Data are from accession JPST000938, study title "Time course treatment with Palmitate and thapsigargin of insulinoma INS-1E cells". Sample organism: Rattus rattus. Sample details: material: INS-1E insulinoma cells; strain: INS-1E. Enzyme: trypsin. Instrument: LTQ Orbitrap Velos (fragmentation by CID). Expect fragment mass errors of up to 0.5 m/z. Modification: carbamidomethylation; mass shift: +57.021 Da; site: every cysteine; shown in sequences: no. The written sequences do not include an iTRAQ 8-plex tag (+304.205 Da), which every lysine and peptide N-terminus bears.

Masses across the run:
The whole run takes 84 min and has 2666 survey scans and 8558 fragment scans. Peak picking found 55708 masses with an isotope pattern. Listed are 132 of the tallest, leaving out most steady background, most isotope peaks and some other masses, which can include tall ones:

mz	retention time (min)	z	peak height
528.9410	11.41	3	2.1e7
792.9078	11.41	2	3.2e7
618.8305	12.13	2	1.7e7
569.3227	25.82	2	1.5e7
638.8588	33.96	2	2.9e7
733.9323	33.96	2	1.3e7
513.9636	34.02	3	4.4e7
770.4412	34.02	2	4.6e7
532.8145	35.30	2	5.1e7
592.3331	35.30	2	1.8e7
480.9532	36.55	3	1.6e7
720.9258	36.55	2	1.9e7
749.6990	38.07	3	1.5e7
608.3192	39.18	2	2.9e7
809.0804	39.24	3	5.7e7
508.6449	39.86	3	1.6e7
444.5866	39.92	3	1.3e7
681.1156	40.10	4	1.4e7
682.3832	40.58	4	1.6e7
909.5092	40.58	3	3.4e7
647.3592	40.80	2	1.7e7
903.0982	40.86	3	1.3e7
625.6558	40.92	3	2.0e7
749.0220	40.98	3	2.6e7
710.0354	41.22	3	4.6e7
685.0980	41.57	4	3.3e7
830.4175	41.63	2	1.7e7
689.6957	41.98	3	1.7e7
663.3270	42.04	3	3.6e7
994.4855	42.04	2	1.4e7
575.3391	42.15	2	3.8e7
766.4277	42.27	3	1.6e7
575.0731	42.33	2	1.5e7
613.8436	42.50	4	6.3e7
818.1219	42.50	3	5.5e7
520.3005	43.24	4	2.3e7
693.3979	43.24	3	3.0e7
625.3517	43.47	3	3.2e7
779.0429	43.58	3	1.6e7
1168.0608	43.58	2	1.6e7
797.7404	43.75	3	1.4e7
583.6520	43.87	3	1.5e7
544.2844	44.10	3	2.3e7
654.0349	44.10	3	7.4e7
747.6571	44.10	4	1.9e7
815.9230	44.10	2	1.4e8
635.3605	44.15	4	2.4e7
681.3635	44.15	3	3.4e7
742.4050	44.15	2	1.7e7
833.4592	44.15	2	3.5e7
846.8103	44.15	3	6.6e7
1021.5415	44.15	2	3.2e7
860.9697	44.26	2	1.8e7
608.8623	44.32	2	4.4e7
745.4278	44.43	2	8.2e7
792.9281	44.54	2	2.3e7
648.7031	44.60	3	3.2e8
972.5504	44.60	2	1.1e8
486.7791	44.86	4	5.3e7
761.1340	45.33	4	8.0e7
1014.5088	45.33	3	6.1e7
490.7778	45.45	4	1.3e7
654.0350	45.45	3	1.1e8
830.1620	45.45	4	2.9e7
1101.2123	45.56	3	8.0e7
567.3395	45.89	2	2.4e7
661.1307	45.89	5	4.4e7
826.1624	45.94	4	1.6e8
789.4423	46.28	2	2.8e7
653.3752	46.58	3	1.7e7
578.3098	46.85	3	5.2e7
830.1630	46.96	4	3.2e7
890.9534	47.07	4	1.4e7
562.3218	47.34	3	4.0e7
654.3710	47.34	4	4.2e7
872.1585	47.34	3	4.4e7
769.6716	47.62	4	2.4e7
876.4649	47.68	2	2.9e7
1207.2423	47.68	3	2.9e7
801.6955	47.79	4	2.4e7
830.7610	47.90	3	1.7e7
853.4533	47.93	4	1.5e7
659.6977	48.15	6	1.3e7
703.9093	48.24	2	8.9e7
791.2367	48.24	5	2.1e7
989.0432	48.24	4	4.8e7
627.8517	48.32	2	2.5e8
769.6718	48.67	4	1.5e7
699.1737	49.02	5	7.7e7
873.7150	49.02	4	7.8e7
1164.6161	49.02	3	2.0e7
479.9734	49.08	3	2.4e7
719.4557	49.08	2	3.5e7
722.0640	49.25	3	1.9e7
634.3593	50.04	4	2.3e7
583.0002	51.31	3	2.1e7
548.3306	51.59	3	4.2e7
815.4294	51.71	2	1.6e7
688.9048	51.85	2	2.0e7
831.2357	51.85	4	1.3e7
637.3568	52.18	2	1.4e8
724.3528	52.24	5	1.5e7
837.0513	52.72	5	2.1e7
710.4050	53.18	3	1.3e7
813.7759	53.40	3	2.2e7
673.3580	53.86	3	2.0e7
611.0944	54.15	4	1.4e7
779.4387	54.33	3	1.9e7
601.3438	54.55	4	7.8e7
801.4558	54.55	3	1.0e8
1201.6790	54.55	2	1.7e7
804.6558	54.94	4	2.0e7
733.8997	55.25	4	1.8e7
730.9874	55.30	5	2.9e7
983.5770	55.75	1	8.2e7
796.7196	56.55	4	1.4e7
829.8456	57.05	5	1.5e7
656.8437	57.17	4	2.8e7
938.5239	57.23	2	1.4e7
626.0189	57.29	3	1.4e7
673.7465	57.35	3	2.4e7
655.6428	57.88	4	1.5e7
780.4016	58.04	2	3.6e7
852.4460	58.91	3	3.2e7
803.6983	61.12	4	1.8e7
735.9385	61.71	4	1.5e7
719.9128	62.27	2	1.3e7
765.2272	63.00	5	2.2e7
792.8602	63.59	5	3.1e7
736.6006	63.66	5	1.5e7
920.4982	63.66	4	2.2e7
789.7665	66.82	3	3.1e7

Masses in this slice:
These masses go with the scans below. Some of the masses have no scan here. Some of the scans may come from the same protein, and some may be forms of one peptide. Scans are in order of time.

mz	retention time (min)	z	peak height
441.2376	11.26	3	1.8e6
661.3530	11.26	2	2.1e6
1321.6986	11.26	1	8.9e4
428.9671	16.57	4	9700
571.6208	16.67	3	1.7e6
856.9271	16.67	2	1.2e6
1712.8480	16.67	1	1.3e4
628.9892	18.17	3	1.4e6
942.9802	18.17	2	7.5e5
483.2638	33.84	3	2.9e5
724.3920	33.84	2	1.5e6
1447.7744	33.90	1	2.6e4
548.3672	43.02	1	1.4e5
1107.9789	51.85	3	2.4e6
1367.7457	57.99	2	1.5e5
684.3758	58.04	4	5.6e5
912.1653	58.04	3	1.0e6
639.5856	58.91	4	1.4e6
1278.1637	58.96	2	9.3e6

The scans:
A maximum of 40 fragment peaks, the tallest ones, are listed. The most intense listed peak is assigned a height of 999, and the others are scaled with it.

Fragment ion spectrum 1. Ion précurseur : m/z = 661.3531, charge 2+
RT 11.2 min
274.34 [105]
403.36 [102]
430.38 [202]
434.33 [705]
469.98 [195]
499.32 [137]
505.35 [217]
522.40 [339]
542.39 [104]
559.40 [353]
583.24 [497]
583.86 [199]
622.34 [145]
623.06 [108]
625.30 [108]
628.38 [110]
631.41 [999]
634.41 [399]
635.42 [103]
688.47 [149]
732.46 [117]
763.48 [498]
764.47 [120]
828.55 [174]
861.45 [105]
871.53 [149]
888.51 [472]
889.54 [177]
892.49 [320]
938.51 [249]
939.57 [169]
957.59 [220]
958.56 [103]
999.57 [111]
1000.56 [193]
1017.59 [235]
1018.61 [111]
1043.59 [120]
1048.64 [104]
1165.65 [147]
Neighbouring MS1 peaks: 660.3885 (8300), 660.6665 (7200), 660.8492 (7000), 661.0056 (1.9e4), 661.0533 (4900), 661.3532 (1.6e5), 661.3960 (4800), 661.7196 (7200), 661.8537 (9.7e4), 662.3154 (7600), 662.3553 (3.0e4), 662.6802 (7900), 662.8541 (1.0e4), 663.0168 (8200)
Leading candidate: EAEEERVR - 99%
From: Tyrosine-protein kinase BAZ1B (Baz1b, A6J0E2, Rattus norvegicus)
Peak identities:
274.34 [105] [y2]
403.36 [102] [?]
430.38 [202] [y3]
434.33 [705] [b1]
469.98 [195] [?]
499.32 [137] [?]
505.35 [217] [b2]
522.40 [339] [?]
542.39 [104] [y4-17]
559.40 [353] [y4]
583.24 [497] [?]
583.86 [199] [?]
622.34 [145] [?]
623.06 [108] [?]
625.30 [108] [?]
628.38 [110] [?]
631.41 [999] [?]
634.41 [399] [b3]
635.42 [103] [b3 iso1]
688.47 [149] [y5]
732.46 [117] [?]
763.48 [498] [b4]
764.47 [120] [b4 iso1]
828.55 [174] [?]
861.45 [105] [?]
871.53 [149] [y7-17]
888.51 [472] [y7]
889.54 [177] [y7 iso1]
892.49 [320] [b5]
938.51 [249] [?]
939.57 [169] [?]
957.59 [220] [?]
958.56 [103] [?]
999.57 [111] [?]
1000.56 [193] [?]
1017.59 [235] [?]
1018.61 [111] [?]
1043.59 [120] [?]
1048.64 [104] [b6]
1165.65 [147] [?]

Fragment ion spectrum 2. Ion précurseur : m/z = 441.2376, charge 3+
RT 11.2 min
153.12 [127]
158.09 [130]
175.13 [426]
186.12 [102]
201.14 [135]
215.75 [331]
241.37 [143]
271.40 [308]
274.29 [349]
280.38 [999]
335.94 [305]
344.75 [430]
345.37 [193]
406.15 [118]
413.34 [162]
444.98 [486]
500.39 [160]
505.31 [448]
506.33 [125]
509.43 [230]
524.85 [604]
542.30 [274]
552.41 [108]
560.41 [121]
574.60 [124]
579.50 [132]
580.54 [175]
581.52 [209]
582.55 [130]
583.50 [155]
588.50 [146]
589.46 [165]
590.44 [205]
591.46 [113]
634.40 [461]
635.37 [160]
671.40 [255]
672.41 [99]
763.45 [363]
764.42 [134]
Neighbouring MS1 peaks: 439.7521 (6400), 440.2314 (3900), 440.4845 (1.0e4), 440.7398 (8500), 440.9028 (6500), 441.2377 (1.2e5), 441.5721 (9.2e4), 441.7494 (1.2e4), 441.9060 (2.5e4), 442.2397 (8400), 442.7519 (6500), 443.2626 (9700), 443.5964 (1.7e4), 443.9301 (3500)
Same neutral mass as scan 1, in a different charge state and at about the same time. Shared peaks include scan 1's b2, b3, b4 and y2.
Leading candidate: EAEEERVR - 99%
From: Tyrosine-protein kinase BAZ1B (Baz1b, A6J0E2, Rattus norvegicus)
Peak identities:
153.12 [127] [?]
158.09 [130] [?]
175.13 [426] [y1]
186.12 [102] [?]
201.14 [135] [?]
215.75 [331] [y3^2]
241.37 [143] [?]
271.40 [308] [?]
274.29 [349] [y2]
280.38 [999] [y4^2]
335.94 [305] [?]
344.75 [430] [y5^2]
345.37 [193] [?]
406.15 [118] [?]
413.34 [162] [y3-17]
444.98 [486] [y7^2]
500.39 [160] [?]
505.31 [448] [b2]
506.33 [125] [b2 iso1]
509.43 [230] [?]
524.85 [604] [b6^2]
542.30 [274] [?]
552.41 [108] [?]
560.41 [121] [?]
574.60 [124] [b7^2]
579.50 [132] [?]
580.54 [175] [?]
581.52 [209] [?]
582.55 [130] [?]
583.50 [155] [?]
588.50 [146] [?]
589.46 [165] [?]
590.44 [205] [?]
591.46 [113] [?]
634.40 [461] [b3]
635.37 [160] [b3 iso1]
671.40 [255] [y5-17]
672.41 [99] [y5-17 iso1]
763.45 [363] [b4]
764.42 [134] [b4 iso1]

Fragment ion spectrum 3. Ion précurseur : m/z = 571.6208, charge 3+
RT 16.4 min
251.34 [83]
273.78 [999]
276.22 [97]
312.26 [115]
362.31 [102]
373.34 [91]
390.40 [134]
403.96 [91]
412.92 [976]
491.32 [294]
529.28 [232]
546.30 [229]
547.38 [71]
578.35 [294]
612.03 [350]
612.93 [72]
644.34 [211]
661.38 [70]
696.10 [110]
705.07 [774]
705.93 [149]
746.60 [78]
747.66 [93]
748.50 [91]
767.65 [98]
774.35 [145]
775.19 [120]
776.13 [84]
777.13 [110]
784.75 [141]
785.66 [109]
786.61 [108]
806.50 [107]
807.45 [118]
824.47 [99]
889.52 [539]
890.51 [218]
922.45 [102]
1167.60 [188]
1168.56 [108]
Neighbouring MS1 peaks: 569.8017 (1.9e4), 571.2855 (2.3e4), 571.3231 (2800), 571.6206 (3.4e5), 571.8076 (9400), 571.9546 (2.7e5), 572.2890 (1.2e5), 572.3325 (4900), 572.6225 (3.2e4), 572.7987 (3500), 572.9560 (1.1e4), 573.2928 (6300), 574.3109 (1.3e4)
Leading candidate: GESPVDYDGGRTR - 99%
From: Protein disulfide-isomerase A6 (Pdia6, Q63081, Rattus norvegicus)
Peak identities:
251.34 [83] [?]
273.78 [999] [y5^2]
276.22 [97] [y2]
312.26 [115] [?]
362.31 [102] [b1]
373.34 [91] [?]
390.40 [134] [?]
403.96 [91] [y7-18^2]
412.92 [976] [y7^2]
491.32 [294] [b2]
529.28 [232] [y5-17]
546.30 [229] [y5]
547.38 [71] [y5 iso1]
578.35 [294] [b3]
612.03 [350] [y11^2]
612.93 [72] [?]
644.34 [211] [y6-17]
661.38 [70] [y6]
696.10 [110] [?]
705.07 [774] [?]
705.93 [149] [?]
746.60 [78] [a5]
747.66 [93] [?]
748.50 [91] [?]
767.65 [98] [?]
774.35 [145] [b5]
775.19 [120] [?]
776.13 [84] [?]
777.13 [110] [?]
784.75 [141] [?]
785.66 [109] [?]
786.61 [108] [?]
806.50 [107] [?]
807.45 [118] [y7-17]
824.47 [99] [y7]
889.52 [539] [b6]
890.51 [218] [b6 iso1]
922.45 [102] [y8-17]
1167.60 [188] [b8]
1168.56 [108] [b8 iso1]

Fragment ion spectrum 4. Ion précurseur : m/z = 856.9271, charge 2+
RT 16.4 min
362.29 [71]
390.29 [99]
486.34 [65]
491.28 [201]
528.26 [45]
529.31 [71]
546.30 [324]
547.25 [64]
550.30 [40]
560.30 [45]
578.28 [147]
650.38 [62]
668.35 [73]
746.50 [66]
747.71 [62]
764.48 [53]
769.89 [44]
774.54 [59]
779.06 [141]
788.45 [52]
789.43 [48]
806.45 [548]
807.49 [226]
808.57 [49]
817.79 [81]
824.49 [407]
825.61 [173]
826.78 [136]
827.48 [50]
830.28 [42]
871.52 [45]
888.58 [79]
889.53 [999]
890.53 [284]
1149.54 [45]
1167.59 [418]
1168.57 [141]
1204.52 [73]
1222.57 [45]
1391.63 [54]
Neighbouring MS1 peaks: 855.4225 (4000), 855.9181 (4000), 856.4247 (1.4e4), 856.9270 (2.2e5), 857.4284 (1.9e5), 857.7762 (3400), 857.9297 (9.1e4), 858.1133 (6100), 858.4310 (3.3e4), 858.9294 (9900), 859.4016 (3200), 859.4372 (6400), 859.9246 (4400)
Same neutral mass as scan 3, at another charge and at about the same time. The peaks in common include scan 3's b1, b2, b3, b5, b6, b8, y5 and y7.
Leading candidate: GESPVDYDGGRTR - 99%
From: Protein disulfide-isomerase A6 (Pdia6, Q63081, Rattus norvegicus)
Peak identities:
362.29 [71] [b1]
390.29 [99] [?]
486.34 [65] [?]
491.28 [201] [b2]
528.26 [45] [y5-18]
529.31 [71] [y5-17]
546.30 [324] [y5]
547.25 [64] [y5 iso1]
550.30 [40] [a3]
560.30 [45] [b3-18]
578.28 [147] [b3]
650.38 [62] [?]
668.35 [73] [?]
746.50 [66] [a5]
747.71 [62] [?]
764.48 [53] [?]
769.89 [44] [b12^2]
774.54 [59] [b5]
779.06 [141] [?]
788.45 [52] [?]
789.43 [48] [?]
806.45 [548] [y7-18]
807.49 [226] [y7-18 iso1]
808.57 [49] [?]
817.79 [81] [?]
824.49 [407] [y7]
825.61 [173] [y7 iso1]
826.78 [136] [?]
827.48 [50] [?]
830.28 [42] [?]
871.52 [45] [b6-18]
888.58 [79] [?]
889.53 [999] [b6]
890.53 [284] [b6 iso1]
1149.54 [45] [b8-18]
1167.59 [418] [b8]
1168.57 [141] [b8 iso1]
1204.52 [73] [y11-18]
1222.57 [45] [y11]
1391.63 [54] [?]

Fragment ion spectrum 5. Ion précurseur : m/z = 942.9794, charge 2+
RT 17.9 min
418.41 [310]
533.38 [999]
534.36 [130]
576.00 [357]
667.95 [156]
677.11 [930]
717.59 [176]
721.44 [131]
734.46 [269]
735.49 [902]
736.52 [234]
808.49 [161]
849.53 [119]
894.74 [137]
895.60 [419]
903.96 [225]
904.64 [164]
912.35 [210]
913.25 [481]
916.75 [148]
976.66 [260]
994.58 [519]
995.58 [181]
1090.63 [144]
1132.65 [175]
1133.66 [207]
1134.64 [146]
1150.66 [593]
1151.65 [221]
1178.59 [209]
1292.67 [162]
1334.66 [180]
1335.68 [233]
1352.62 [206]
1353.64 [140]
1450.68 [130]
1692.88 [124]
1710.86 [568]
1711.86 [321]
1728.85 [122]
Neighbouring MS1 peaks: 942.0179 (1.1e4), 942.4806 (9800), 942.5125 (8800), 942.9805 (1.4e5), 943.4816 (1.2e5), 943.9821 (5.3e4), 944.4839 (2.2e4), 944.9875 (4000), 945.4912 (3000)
Leading candidate: LDSDRVSSASSTAER - 99%
From: Afadin (Afdn, O35889, Rattus norvegicus)
Peak identities:
418.41 [310] [b1]
533.38 [999] [b2]
534.36 [130] [b2 iso1]
576.00 [357] [y11^2]
667.95 [156] [y13-18^2]
677.11 [930] [y13^2]
717.59 [176] [b4-18]
721.44 [131] [y7]
734.46 [269] [y14^2]
735.49 [902] [b4]
736.52 [234] [b4 iso1]
808.49 [161] [y8]
849.53 [119] [?]
894.74 [137] [?]
895.60 [419] [y9]
903.96 [225] [?]
904.64 [164] [?]
912.35 [210] [?]
913.25 [481] [?]
916.75 [148] [?]
976.66 [260] [?]
994.58 [519] [y10]
995.58 [181] [y10 iso1]
1090.63 [144] [?]
1132.65 [175] [y11-18]
1133.66 [207] [y11-17]
1134.64 [146] [y11-17 iso1]
1150.66 [593] [y11]
1151.65 [221] [y11 iso1]
1178.59 [209] [?]
1292.67 [162] [?]
1334.66 [180] [y13-18]
1335.68 [233] [y13-17]
1352.62 [206] [y13]
1353.64 [140] [y13 iso1]
1450.68 [130] [y14-17]
1692.88 [124] [b14-18]
1710.86 [568] [b14]
1711.86 [321] [b14 iso1]
1728.85 [122] [?]

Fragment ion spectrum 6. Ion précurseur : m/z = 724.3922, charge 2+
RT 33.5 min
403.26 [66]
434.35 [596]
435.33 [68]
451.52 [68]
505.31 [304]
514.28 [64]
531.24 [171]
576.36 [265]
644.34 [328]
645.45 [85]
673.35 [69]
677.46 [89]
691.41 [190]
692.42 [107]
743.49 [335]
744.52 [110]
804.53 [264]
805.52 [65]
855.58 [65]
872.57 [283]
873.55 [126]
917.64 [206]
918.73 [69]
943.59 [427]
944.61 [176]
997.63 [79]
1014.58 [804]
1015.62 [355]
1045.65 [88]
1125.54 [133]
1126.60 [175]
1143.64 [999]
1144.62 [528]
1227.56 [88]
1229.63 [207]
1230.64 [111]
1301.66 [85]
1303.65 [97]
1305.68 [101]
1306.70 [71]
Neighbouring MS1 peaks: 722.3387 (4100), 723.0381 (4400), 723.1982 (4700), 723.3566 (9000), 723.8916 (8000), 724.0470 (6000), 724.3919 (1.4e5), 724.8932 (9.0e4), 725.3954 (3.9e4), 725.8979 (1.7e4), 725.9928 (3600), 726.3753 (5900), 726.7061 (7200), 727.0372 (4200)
Leading candidate: EAAEVLQNNR - 99%
From: Charged multivesicular body protein 2A (Ube2m, A0A8I5ZYZ8, Rattus norvegicus)
Peak identities:
403.26 [66] [y3]
434.35 [596] [b1]
435.33 [68] [b1 iso1]
451.52 [68] [?]
505.31 [304] [b2]
514.28 [64] [y4-17]
531.24 [171] [y4]
576.36 [265] [b3]
644.34 [328] [y5]
645.45 [85] [y5 iso1]
673.35 [69] [?]
677.46 [89] [a4]
691.41 [190] [?]
692.42 [107] [?]
743.49 [335] [y6]
744.52 [110] [y6 iso1]
804.53 [264] [b5]
805.52 [65] [b5 iso1]
855.58 [65] [y7-17]
872.57 [283] [y7]
873.55 [126] [y7 iso1]
917.64 [206] [b6]
918.73 [69] [b6 iso1]
943.59 [427] [y8]
944.61 [176] [y8 iso1]
997.63 [79] [y9-17]
1014.58 [804] [y9]
1015.62 [355] [y9 iso1]
1045.65 [88] [b7]
1125.54 [133] [?]
1126.60 [175] [?]
1143.64 [999] [?]
1144.62 [528] [?]
1227.56 [88] [?]
1229.63 [207] [?]
1230.64 [111] [?]
1301.66 [85] [?]
1303.65 [97] [?]
1305.68 [101] [?]
1306.70 [71] [?]

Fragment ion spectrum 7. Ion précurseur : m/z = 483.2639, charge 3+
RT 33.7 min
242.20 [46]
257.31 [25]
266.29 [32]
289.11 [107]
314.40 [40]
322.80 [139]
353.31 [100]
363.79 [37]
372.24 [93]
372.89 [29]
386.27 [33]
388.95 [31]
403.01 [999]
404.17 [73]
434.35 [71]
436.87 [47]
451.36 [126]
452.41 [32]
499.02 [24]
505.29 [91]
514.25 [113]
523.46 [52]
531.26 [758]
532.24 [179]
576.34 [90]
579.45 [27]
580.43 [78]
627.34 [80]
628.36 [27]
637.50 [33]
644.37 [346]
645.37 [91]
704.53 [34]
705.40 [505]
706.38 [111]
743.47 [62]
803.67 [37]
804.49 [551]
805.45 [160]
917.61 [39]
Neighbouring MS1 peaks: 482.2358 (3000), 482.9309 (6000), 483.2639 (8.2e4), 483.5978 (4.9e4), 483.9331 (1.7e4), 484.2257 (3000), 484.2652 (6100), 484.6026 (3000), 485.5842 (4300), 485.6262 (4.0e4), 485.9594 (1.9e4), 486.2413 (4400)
The same neutral mass as scan 6, in a different charge state and at about the same time. Shared peaks include that scan's b1, b2, b3, b5, b6, y4, y5 and y6.
Leading candidate: EAAEVLQNNR - 99%
From: Charged multivesicular body protein 2A (Ube2m, A0A8I5ZYZ8, Rattus norvegicus)
Peak identities:
242.20 [46] [?]
257.31 [25] [?]
266.29 [32] [y4^2]
289.11 [107] [y2]
314.40 [40] [?]
322.80 [139] [y5^2]
353.31 [100] [b4^2]
363.79 [37] [?]
372.24 [93] [y6^2]
372.89 [29] [?]
386.27 [33] [y3-17]
388.95 [31] [?]
403.01 [999] [b5^2]
404.17 [73] [?]
434.35 [71] [b1]
436.87 [47] [y7^2]
451.36 [126] [?]
452.41 [32] [?]
499.02 [24] [?]
505.29 [91] [b2]
514.25 [113] [y4-17 or b7-18^2]
523.46 [52] [b7^2]
531.26 [758] [y4]
532.24 [179] [y4 iso1]
576.34 [90] [b3]
579.45 [27] [?]
580.43 [78] [b8^2]
627.34 [80] [y5-17]
628.36 [27] [?]
637.50 [33] [b9^2]
644.37 [346] [y5]
645.37 [91] [y5 iso1]
704.53 [34] [?]
705.40 [505] [b4]
706.38 [111] [b4 iso1]
743.47 [62] [y6]
803.67 [37] [?]
804.49 [551] [b5]
805.45 [160] [b5 iso1]
917.61 [39] [b6]

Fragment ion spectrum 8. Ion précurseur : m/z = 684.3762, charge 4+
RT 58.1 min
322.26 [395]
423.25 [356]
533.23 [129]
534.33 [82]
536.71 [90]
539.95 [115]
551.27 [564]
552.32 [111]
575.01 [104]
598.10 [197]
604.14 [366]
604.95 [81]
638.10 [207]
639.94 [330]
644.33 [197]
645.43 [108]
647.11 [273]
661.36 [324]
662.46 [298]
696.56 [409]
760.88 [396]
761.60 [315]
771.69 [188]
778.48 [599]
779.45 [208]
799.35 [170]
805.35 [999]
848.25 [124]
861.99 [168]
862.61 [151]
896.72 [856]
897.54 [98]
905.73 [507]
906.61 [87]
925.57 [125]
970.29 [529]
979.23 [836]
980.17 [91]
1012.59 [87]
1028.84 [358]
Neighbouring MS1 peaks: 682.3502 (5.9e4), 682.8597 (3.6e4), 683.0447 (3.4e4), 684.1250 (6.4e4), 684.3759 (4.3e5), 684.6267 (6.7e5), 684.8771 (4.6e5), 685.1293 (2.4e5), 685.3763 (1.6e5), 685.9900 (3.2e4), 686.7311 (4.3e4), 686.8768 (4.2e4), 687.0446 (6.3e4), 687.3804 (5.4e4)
Leading candidate: VKEIEAIESDSFVQQTFR - 99%
From: Serine/Arginine-related protein 53 (Rsrc1, Q5PPJ2, Rattus norvegicus)
Peak identities:
322.26 [395] [y2]
423.25 [356] [y3]
533.23 [129] [y4-18]
534.33 [82] [?]
536.71 [90] [?]
539.95 [115] [b4^2]
551.27 [564] [y4]
552.32 [111] [y4 iso1]
575.01 [104] [?]
598.10 [197] [?]
604.14 [366] [?]
604.95 [81] [?]
638.10 [207] [?]
639.94 [330] [b6^2]
644.33 [197] [?]
645.43 [108] [?]
647.11 [273] [?]
661.36 [324] [?]
662.46 [298] [?]
696.56 [409] [b7^2]
760.88 [396] [b8^2]
761.60 [315] [?]
771.69 [188] [?]
778.48 [599] [y6]
779.45 [208] [y6 iso1]
799.35 [170] [?]
805.35 [999] [?]
848.25 [124] [?]
861.99 [168] [b10^2]
862.61 [151] [?]
896.72 [856] [b11-18^2]
897.54 [98] [?]
905.73 [507] [b11^2]
906.61 [87] [?]
925.57 [125] [y7]
970.29 [529] [b12-18^2]
979.23 [836] [b12^2]
980.17 [91] [?]
1012.59 [87] [y8]
1028.84 [358] [b13^2]

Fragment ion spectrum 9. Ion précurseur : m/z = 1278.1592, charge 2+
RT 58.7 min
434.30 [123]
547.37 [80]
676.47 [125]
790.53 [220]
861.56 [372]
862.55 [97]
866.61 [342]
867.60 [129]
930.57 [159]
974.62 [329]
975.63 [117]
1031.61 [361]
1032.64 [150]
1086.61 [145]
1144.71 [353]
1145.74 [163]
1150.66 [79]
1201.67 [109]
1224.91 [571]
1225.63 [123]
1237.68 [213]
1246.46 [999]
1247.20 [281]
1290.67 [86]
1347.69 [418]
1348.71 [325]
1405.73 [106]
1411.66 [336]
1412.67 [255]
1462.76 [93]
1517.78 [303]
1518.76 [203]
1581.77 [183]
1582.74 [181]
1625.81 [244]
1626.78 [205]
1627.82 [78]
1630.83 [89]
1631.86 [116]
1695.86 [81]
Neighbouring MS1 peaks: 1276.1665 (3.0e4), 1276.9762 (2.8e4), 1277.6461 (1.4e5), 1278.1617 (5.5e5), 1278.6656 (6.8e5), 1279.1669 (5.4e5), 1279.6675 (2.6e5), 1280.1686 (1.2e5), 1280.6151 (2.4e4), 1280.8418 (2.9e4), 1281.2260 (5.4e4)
Leading candidate: ELENALGIGGFGYPAM[Oxidation]AAINAR - 85% / ELENALGIGGFGYP[Oxidation]AMAAINAR - 10%
From: Protein disulfide-isomerase A6 (Pdia6, Q63081, Rattus norvegicus)
Peak identities for the first candidate:
434.30 [123] [b1]
547.37 [80] [b2]
676.47 [125] [b3]
790.53 [220] [b4]
861.56 [372] [b5]
862.55 [97] [b5 iso1]
866.61 [342] [?]
867.60 [129] [?]
930.57 [159] [y9]
974.62 [329] [b6]
975.63 [117] [b6 iso1]
1031.61 [361] [b7]
1032.64 [150] [b7 iso1]
1086.61 [145] [?]
1144.71 [353] [b8]
1145.74 [163] [b8 iso1]
1150.66 [79] [y11]
1201.67 [109] [b9]
1224.91 [571] [?]
1225.63 [123] [?]
1237.68 [213] [?]
1246.46 [999] [?]
1247.20 [281] [?]
1290.67 [86] [?]
1347.69 [418] [?]
1348.71 [325] [?]
1405.73 [106] [b11]
1411.66 [336] [y14]
1412.67 [255] [y14 iso1]
1462.76 [93] [b12]
1517.78 [303] [?]
1518.76 [203] [?]
1581.77 [183] [y16]
1582.74 [181] [y16 iso1]
1625.81 [244] [b13]
1626.78 [205] [b13 iso1]
1627.82 [78] [?]
1630.83 [89] [?]
1631.86 [116] [?]
1695.86 [81] [?]

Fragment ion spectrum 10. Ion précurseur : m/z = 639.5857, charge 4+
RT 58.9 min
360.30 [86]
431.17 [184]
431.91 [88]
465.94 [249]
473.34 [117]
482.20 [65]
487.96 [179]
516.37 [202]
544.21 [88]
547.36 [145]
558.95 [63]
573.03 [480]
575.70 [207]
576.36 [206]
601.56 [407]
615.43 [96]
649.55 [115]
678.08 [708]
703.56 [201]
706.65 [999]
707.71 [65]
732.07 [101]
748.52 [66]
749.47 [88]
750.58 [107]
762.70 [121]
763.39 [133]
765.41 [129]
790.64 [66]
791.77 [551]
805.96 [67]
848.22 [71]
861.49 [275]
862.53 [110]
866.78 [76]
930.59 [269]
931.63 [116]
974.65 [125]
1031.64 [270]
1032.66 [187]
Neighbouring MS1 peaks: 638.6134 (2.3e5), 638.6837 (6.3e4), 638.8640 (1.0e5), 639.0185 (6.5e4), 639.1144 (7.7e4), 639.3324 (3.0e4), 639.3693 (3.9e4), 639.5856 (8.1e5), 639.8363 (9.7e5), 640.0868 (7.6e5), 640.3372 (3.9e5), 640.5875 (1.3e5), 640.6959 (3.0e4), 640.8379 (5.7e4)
The same neutral mass as scan 9, in a different charge state and at about the same time. The peaks in common include that scan's b2, b4, b5, b6, b7 and y9.
Leading candidate: ELENALGIGGFGYPAM[Oxidation]AAINAR - 95%
From: Protein disulfide-isomerase A6 (Pdia6, Q63081, Rattus norvegicus)
Peak identities:
360.30 [86] [y3]
431.17 [184] [?]
431.91 [88] [?]
465.94 [249] [y9^2]
473.34 [117] [y4]
482.20 [65] [?]
487.96 [179] [b6^2]
516.37 [202] [?]
544.21 [88] [?]
547.36 [145] [b2]
558.95 [63] [?]
573.03 [480] [b8^2]
575.70 [207] [?]
576.36 [206] [?]
601.56 [407] [b9^2]
615.43 [96] [y6]
649.55 [115] [y12^2]
678.08 [708] [y13^2]
703.56 [201] [b11^2]
706.65 [999] [y14^2]
707.71 [65] [?]
732.07 [101] [b12^2]
748.52 [66] [?]
749.47 [88] [?]
750.58 [107] [?]
762.70 [121] [?]
763.39 [133] [?]
765.41 [129] [?]
790.64 [66] [b4]
791.77 [551] [y16^2]
805.96 [67] [?]
848.22 [71] [y17^2]
861.49 [275] [b5]
862.53 [110] [b5 iso1]
866.78 [76] [?]
930.59 [269] [y9]
931.63 [116] [y9 iso1]
974.65 [125] [b6]
1031.64 [270] [b7]
1032.66 [187] [b7 iso1]

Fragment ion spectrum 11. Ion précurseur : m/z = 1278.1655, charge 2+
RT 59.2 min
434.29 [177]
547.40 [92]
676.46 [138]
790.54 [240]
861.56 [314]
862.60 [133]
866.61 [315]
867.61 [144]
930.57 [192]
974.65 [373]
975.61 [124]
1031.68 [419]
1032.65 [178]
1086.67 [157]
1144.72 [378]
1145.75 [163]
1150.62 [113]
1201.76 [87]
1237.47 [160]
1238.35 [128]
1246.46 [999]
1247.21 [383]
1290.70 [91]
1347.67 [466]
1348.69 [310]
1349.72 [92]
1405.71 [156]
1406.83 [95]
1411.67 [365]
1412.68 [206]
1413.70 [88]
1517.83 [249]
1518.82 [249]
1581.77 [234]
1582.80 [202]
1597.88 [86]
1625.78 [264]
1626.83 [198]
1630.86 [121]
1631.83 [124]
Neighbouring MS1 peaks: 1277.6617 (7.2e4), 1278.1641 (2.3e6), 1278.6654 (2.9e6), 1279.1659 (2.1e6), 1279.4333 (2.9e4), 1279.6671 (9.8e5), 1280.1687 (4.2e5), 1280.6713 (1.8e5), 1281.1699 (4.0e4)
The same neutral mass as scan 10, in a different charge state and at about the same time. Shared peaks include scan 10's b2, b4, b5, b6, b7 and y9.
Leading candidate: ELENALGIGGFGYPAM[Oxidation]AAINAR - 85% / ELENALGIGGFGYP[Oxidation]AMAAINAR - 10%
From: Protein disulfide-isomerase A6 (Pdia6, Q63081, Rattus norvegicus)
Peak identities for the first candidate:
434.29 [177] [b1]
547.40 [92] [b2]
676.46 [138] [b3]
790.54 [240] [b4]
861.56 [314] [b5]
862.60 [133] [b5 iso1]
866.61 [315] [?]
867.61 [144] [?]
930.57 [192] [y9]
974.65 [373] [b6]
975.61 [124] [b6 iso1]
1031.68 [419] [b7]
1032.65 [178] [b7 iso1]
1086.67 [157] [?]
1144.72 [378] [b8]
1145.75 [163] [b8 iso1]
1150.62 [113] [y11]
1201.76 [87] [b9]
1237.47 [160] [?]
1238.35 [128] [?]
1246.46 [999] [?]
1247.21 [383] [?]
1290.70 [91] [?]
1347.67 [466] [?]
1348.69 [310] [?]
1349.72 [92] [?]
1405.71 [156] [b11]
1406.83 [95] [b11 iso1]
1411.67 [365] [y14]
1412.68 [206] [y14 iso1]
1413.70 [88] [?]
1517.83 [249] [?]
1518.82 [249] [?]
1581.77 [234] [y16]
1582.80 [202] [y16 iso1]
1597.88 [86] [a13]
1625.78 [264] [b13]
1626.83 [198] [b13 iso1]
1630.86 [121] [?]
1631.83 [124] [?]

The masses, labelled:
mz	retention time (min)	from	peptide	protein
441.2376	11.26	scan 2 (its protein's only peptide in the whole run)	EAEEERVR	Baz1b (rests on one peptide)
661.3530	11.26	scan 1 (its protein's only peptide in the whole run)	EAEEERVR	Baz1b (rests on one peptide)
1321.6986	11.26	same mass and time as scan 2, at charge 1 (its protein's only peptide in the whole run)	EAEEERVR	Baz1b (rests on one peptide)
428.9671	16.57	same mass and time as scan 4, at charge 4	GESPVDYDGGRTR	Pdia6
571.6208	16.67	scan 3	GESPVDYDGGRTR	Pdia6
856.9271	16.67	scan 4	GESPVDYDGGRTR	Pdia6
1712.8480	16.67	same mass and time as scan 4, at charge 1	GESPVDYDGGRTR	Pdia6
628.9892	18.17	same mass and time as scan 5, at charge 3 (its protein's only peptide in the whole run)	LDSDRVSSASSTAER	Afdn (rests on one peptide)
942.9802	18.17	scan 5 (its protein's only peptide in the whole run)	LDSDRVSSASSTAER	Afdn (rests on one peptide)
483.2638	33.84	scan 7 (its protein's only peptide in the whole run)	EAAEVLQNNR	Ube2m (rests on one peptide)
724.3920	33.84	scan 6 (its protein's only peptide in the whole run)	EAAEVLQNNR	Ube2m (rests on one peptide)
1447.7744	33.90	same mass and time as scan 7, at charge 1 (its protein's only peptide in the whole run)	EAAEVLQNNR	Ube2m (rests on one peptide)
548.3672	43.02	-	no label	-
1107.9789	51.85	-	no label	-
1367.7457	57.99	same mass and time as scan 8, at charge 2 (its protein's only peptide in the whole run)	VKEIEAIESDSFVQQTFR	Rsrc1 (rests on one peptide)
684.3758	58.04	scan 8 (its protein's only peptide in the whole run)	VKEIEAIESDSFVQQTFR	Rsrc1 (rests on one peptide)
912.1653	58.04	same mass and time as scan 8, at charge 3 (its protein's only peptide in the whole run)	VKEIEAIESDSFVQQTFR	Rsrc1 (rests on one peptide)
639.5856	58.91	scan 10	ELENALGIGGFGYPAM[Oxidation]AAINAR	Pdia6
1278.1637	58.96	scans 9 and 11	ELENALGIGGFGYPAM[Oxidation]AAINAR (site uncertain)	Pdia6

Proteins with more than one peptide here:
- Scans 3, 4, 9, 10 and 11: 2 peptides of Protein disulfide-isomerase A6 (Pdia6, Q63081, Rattus norvegicus). These scans cover residues 246-258 and 344-365 of its 440 residues.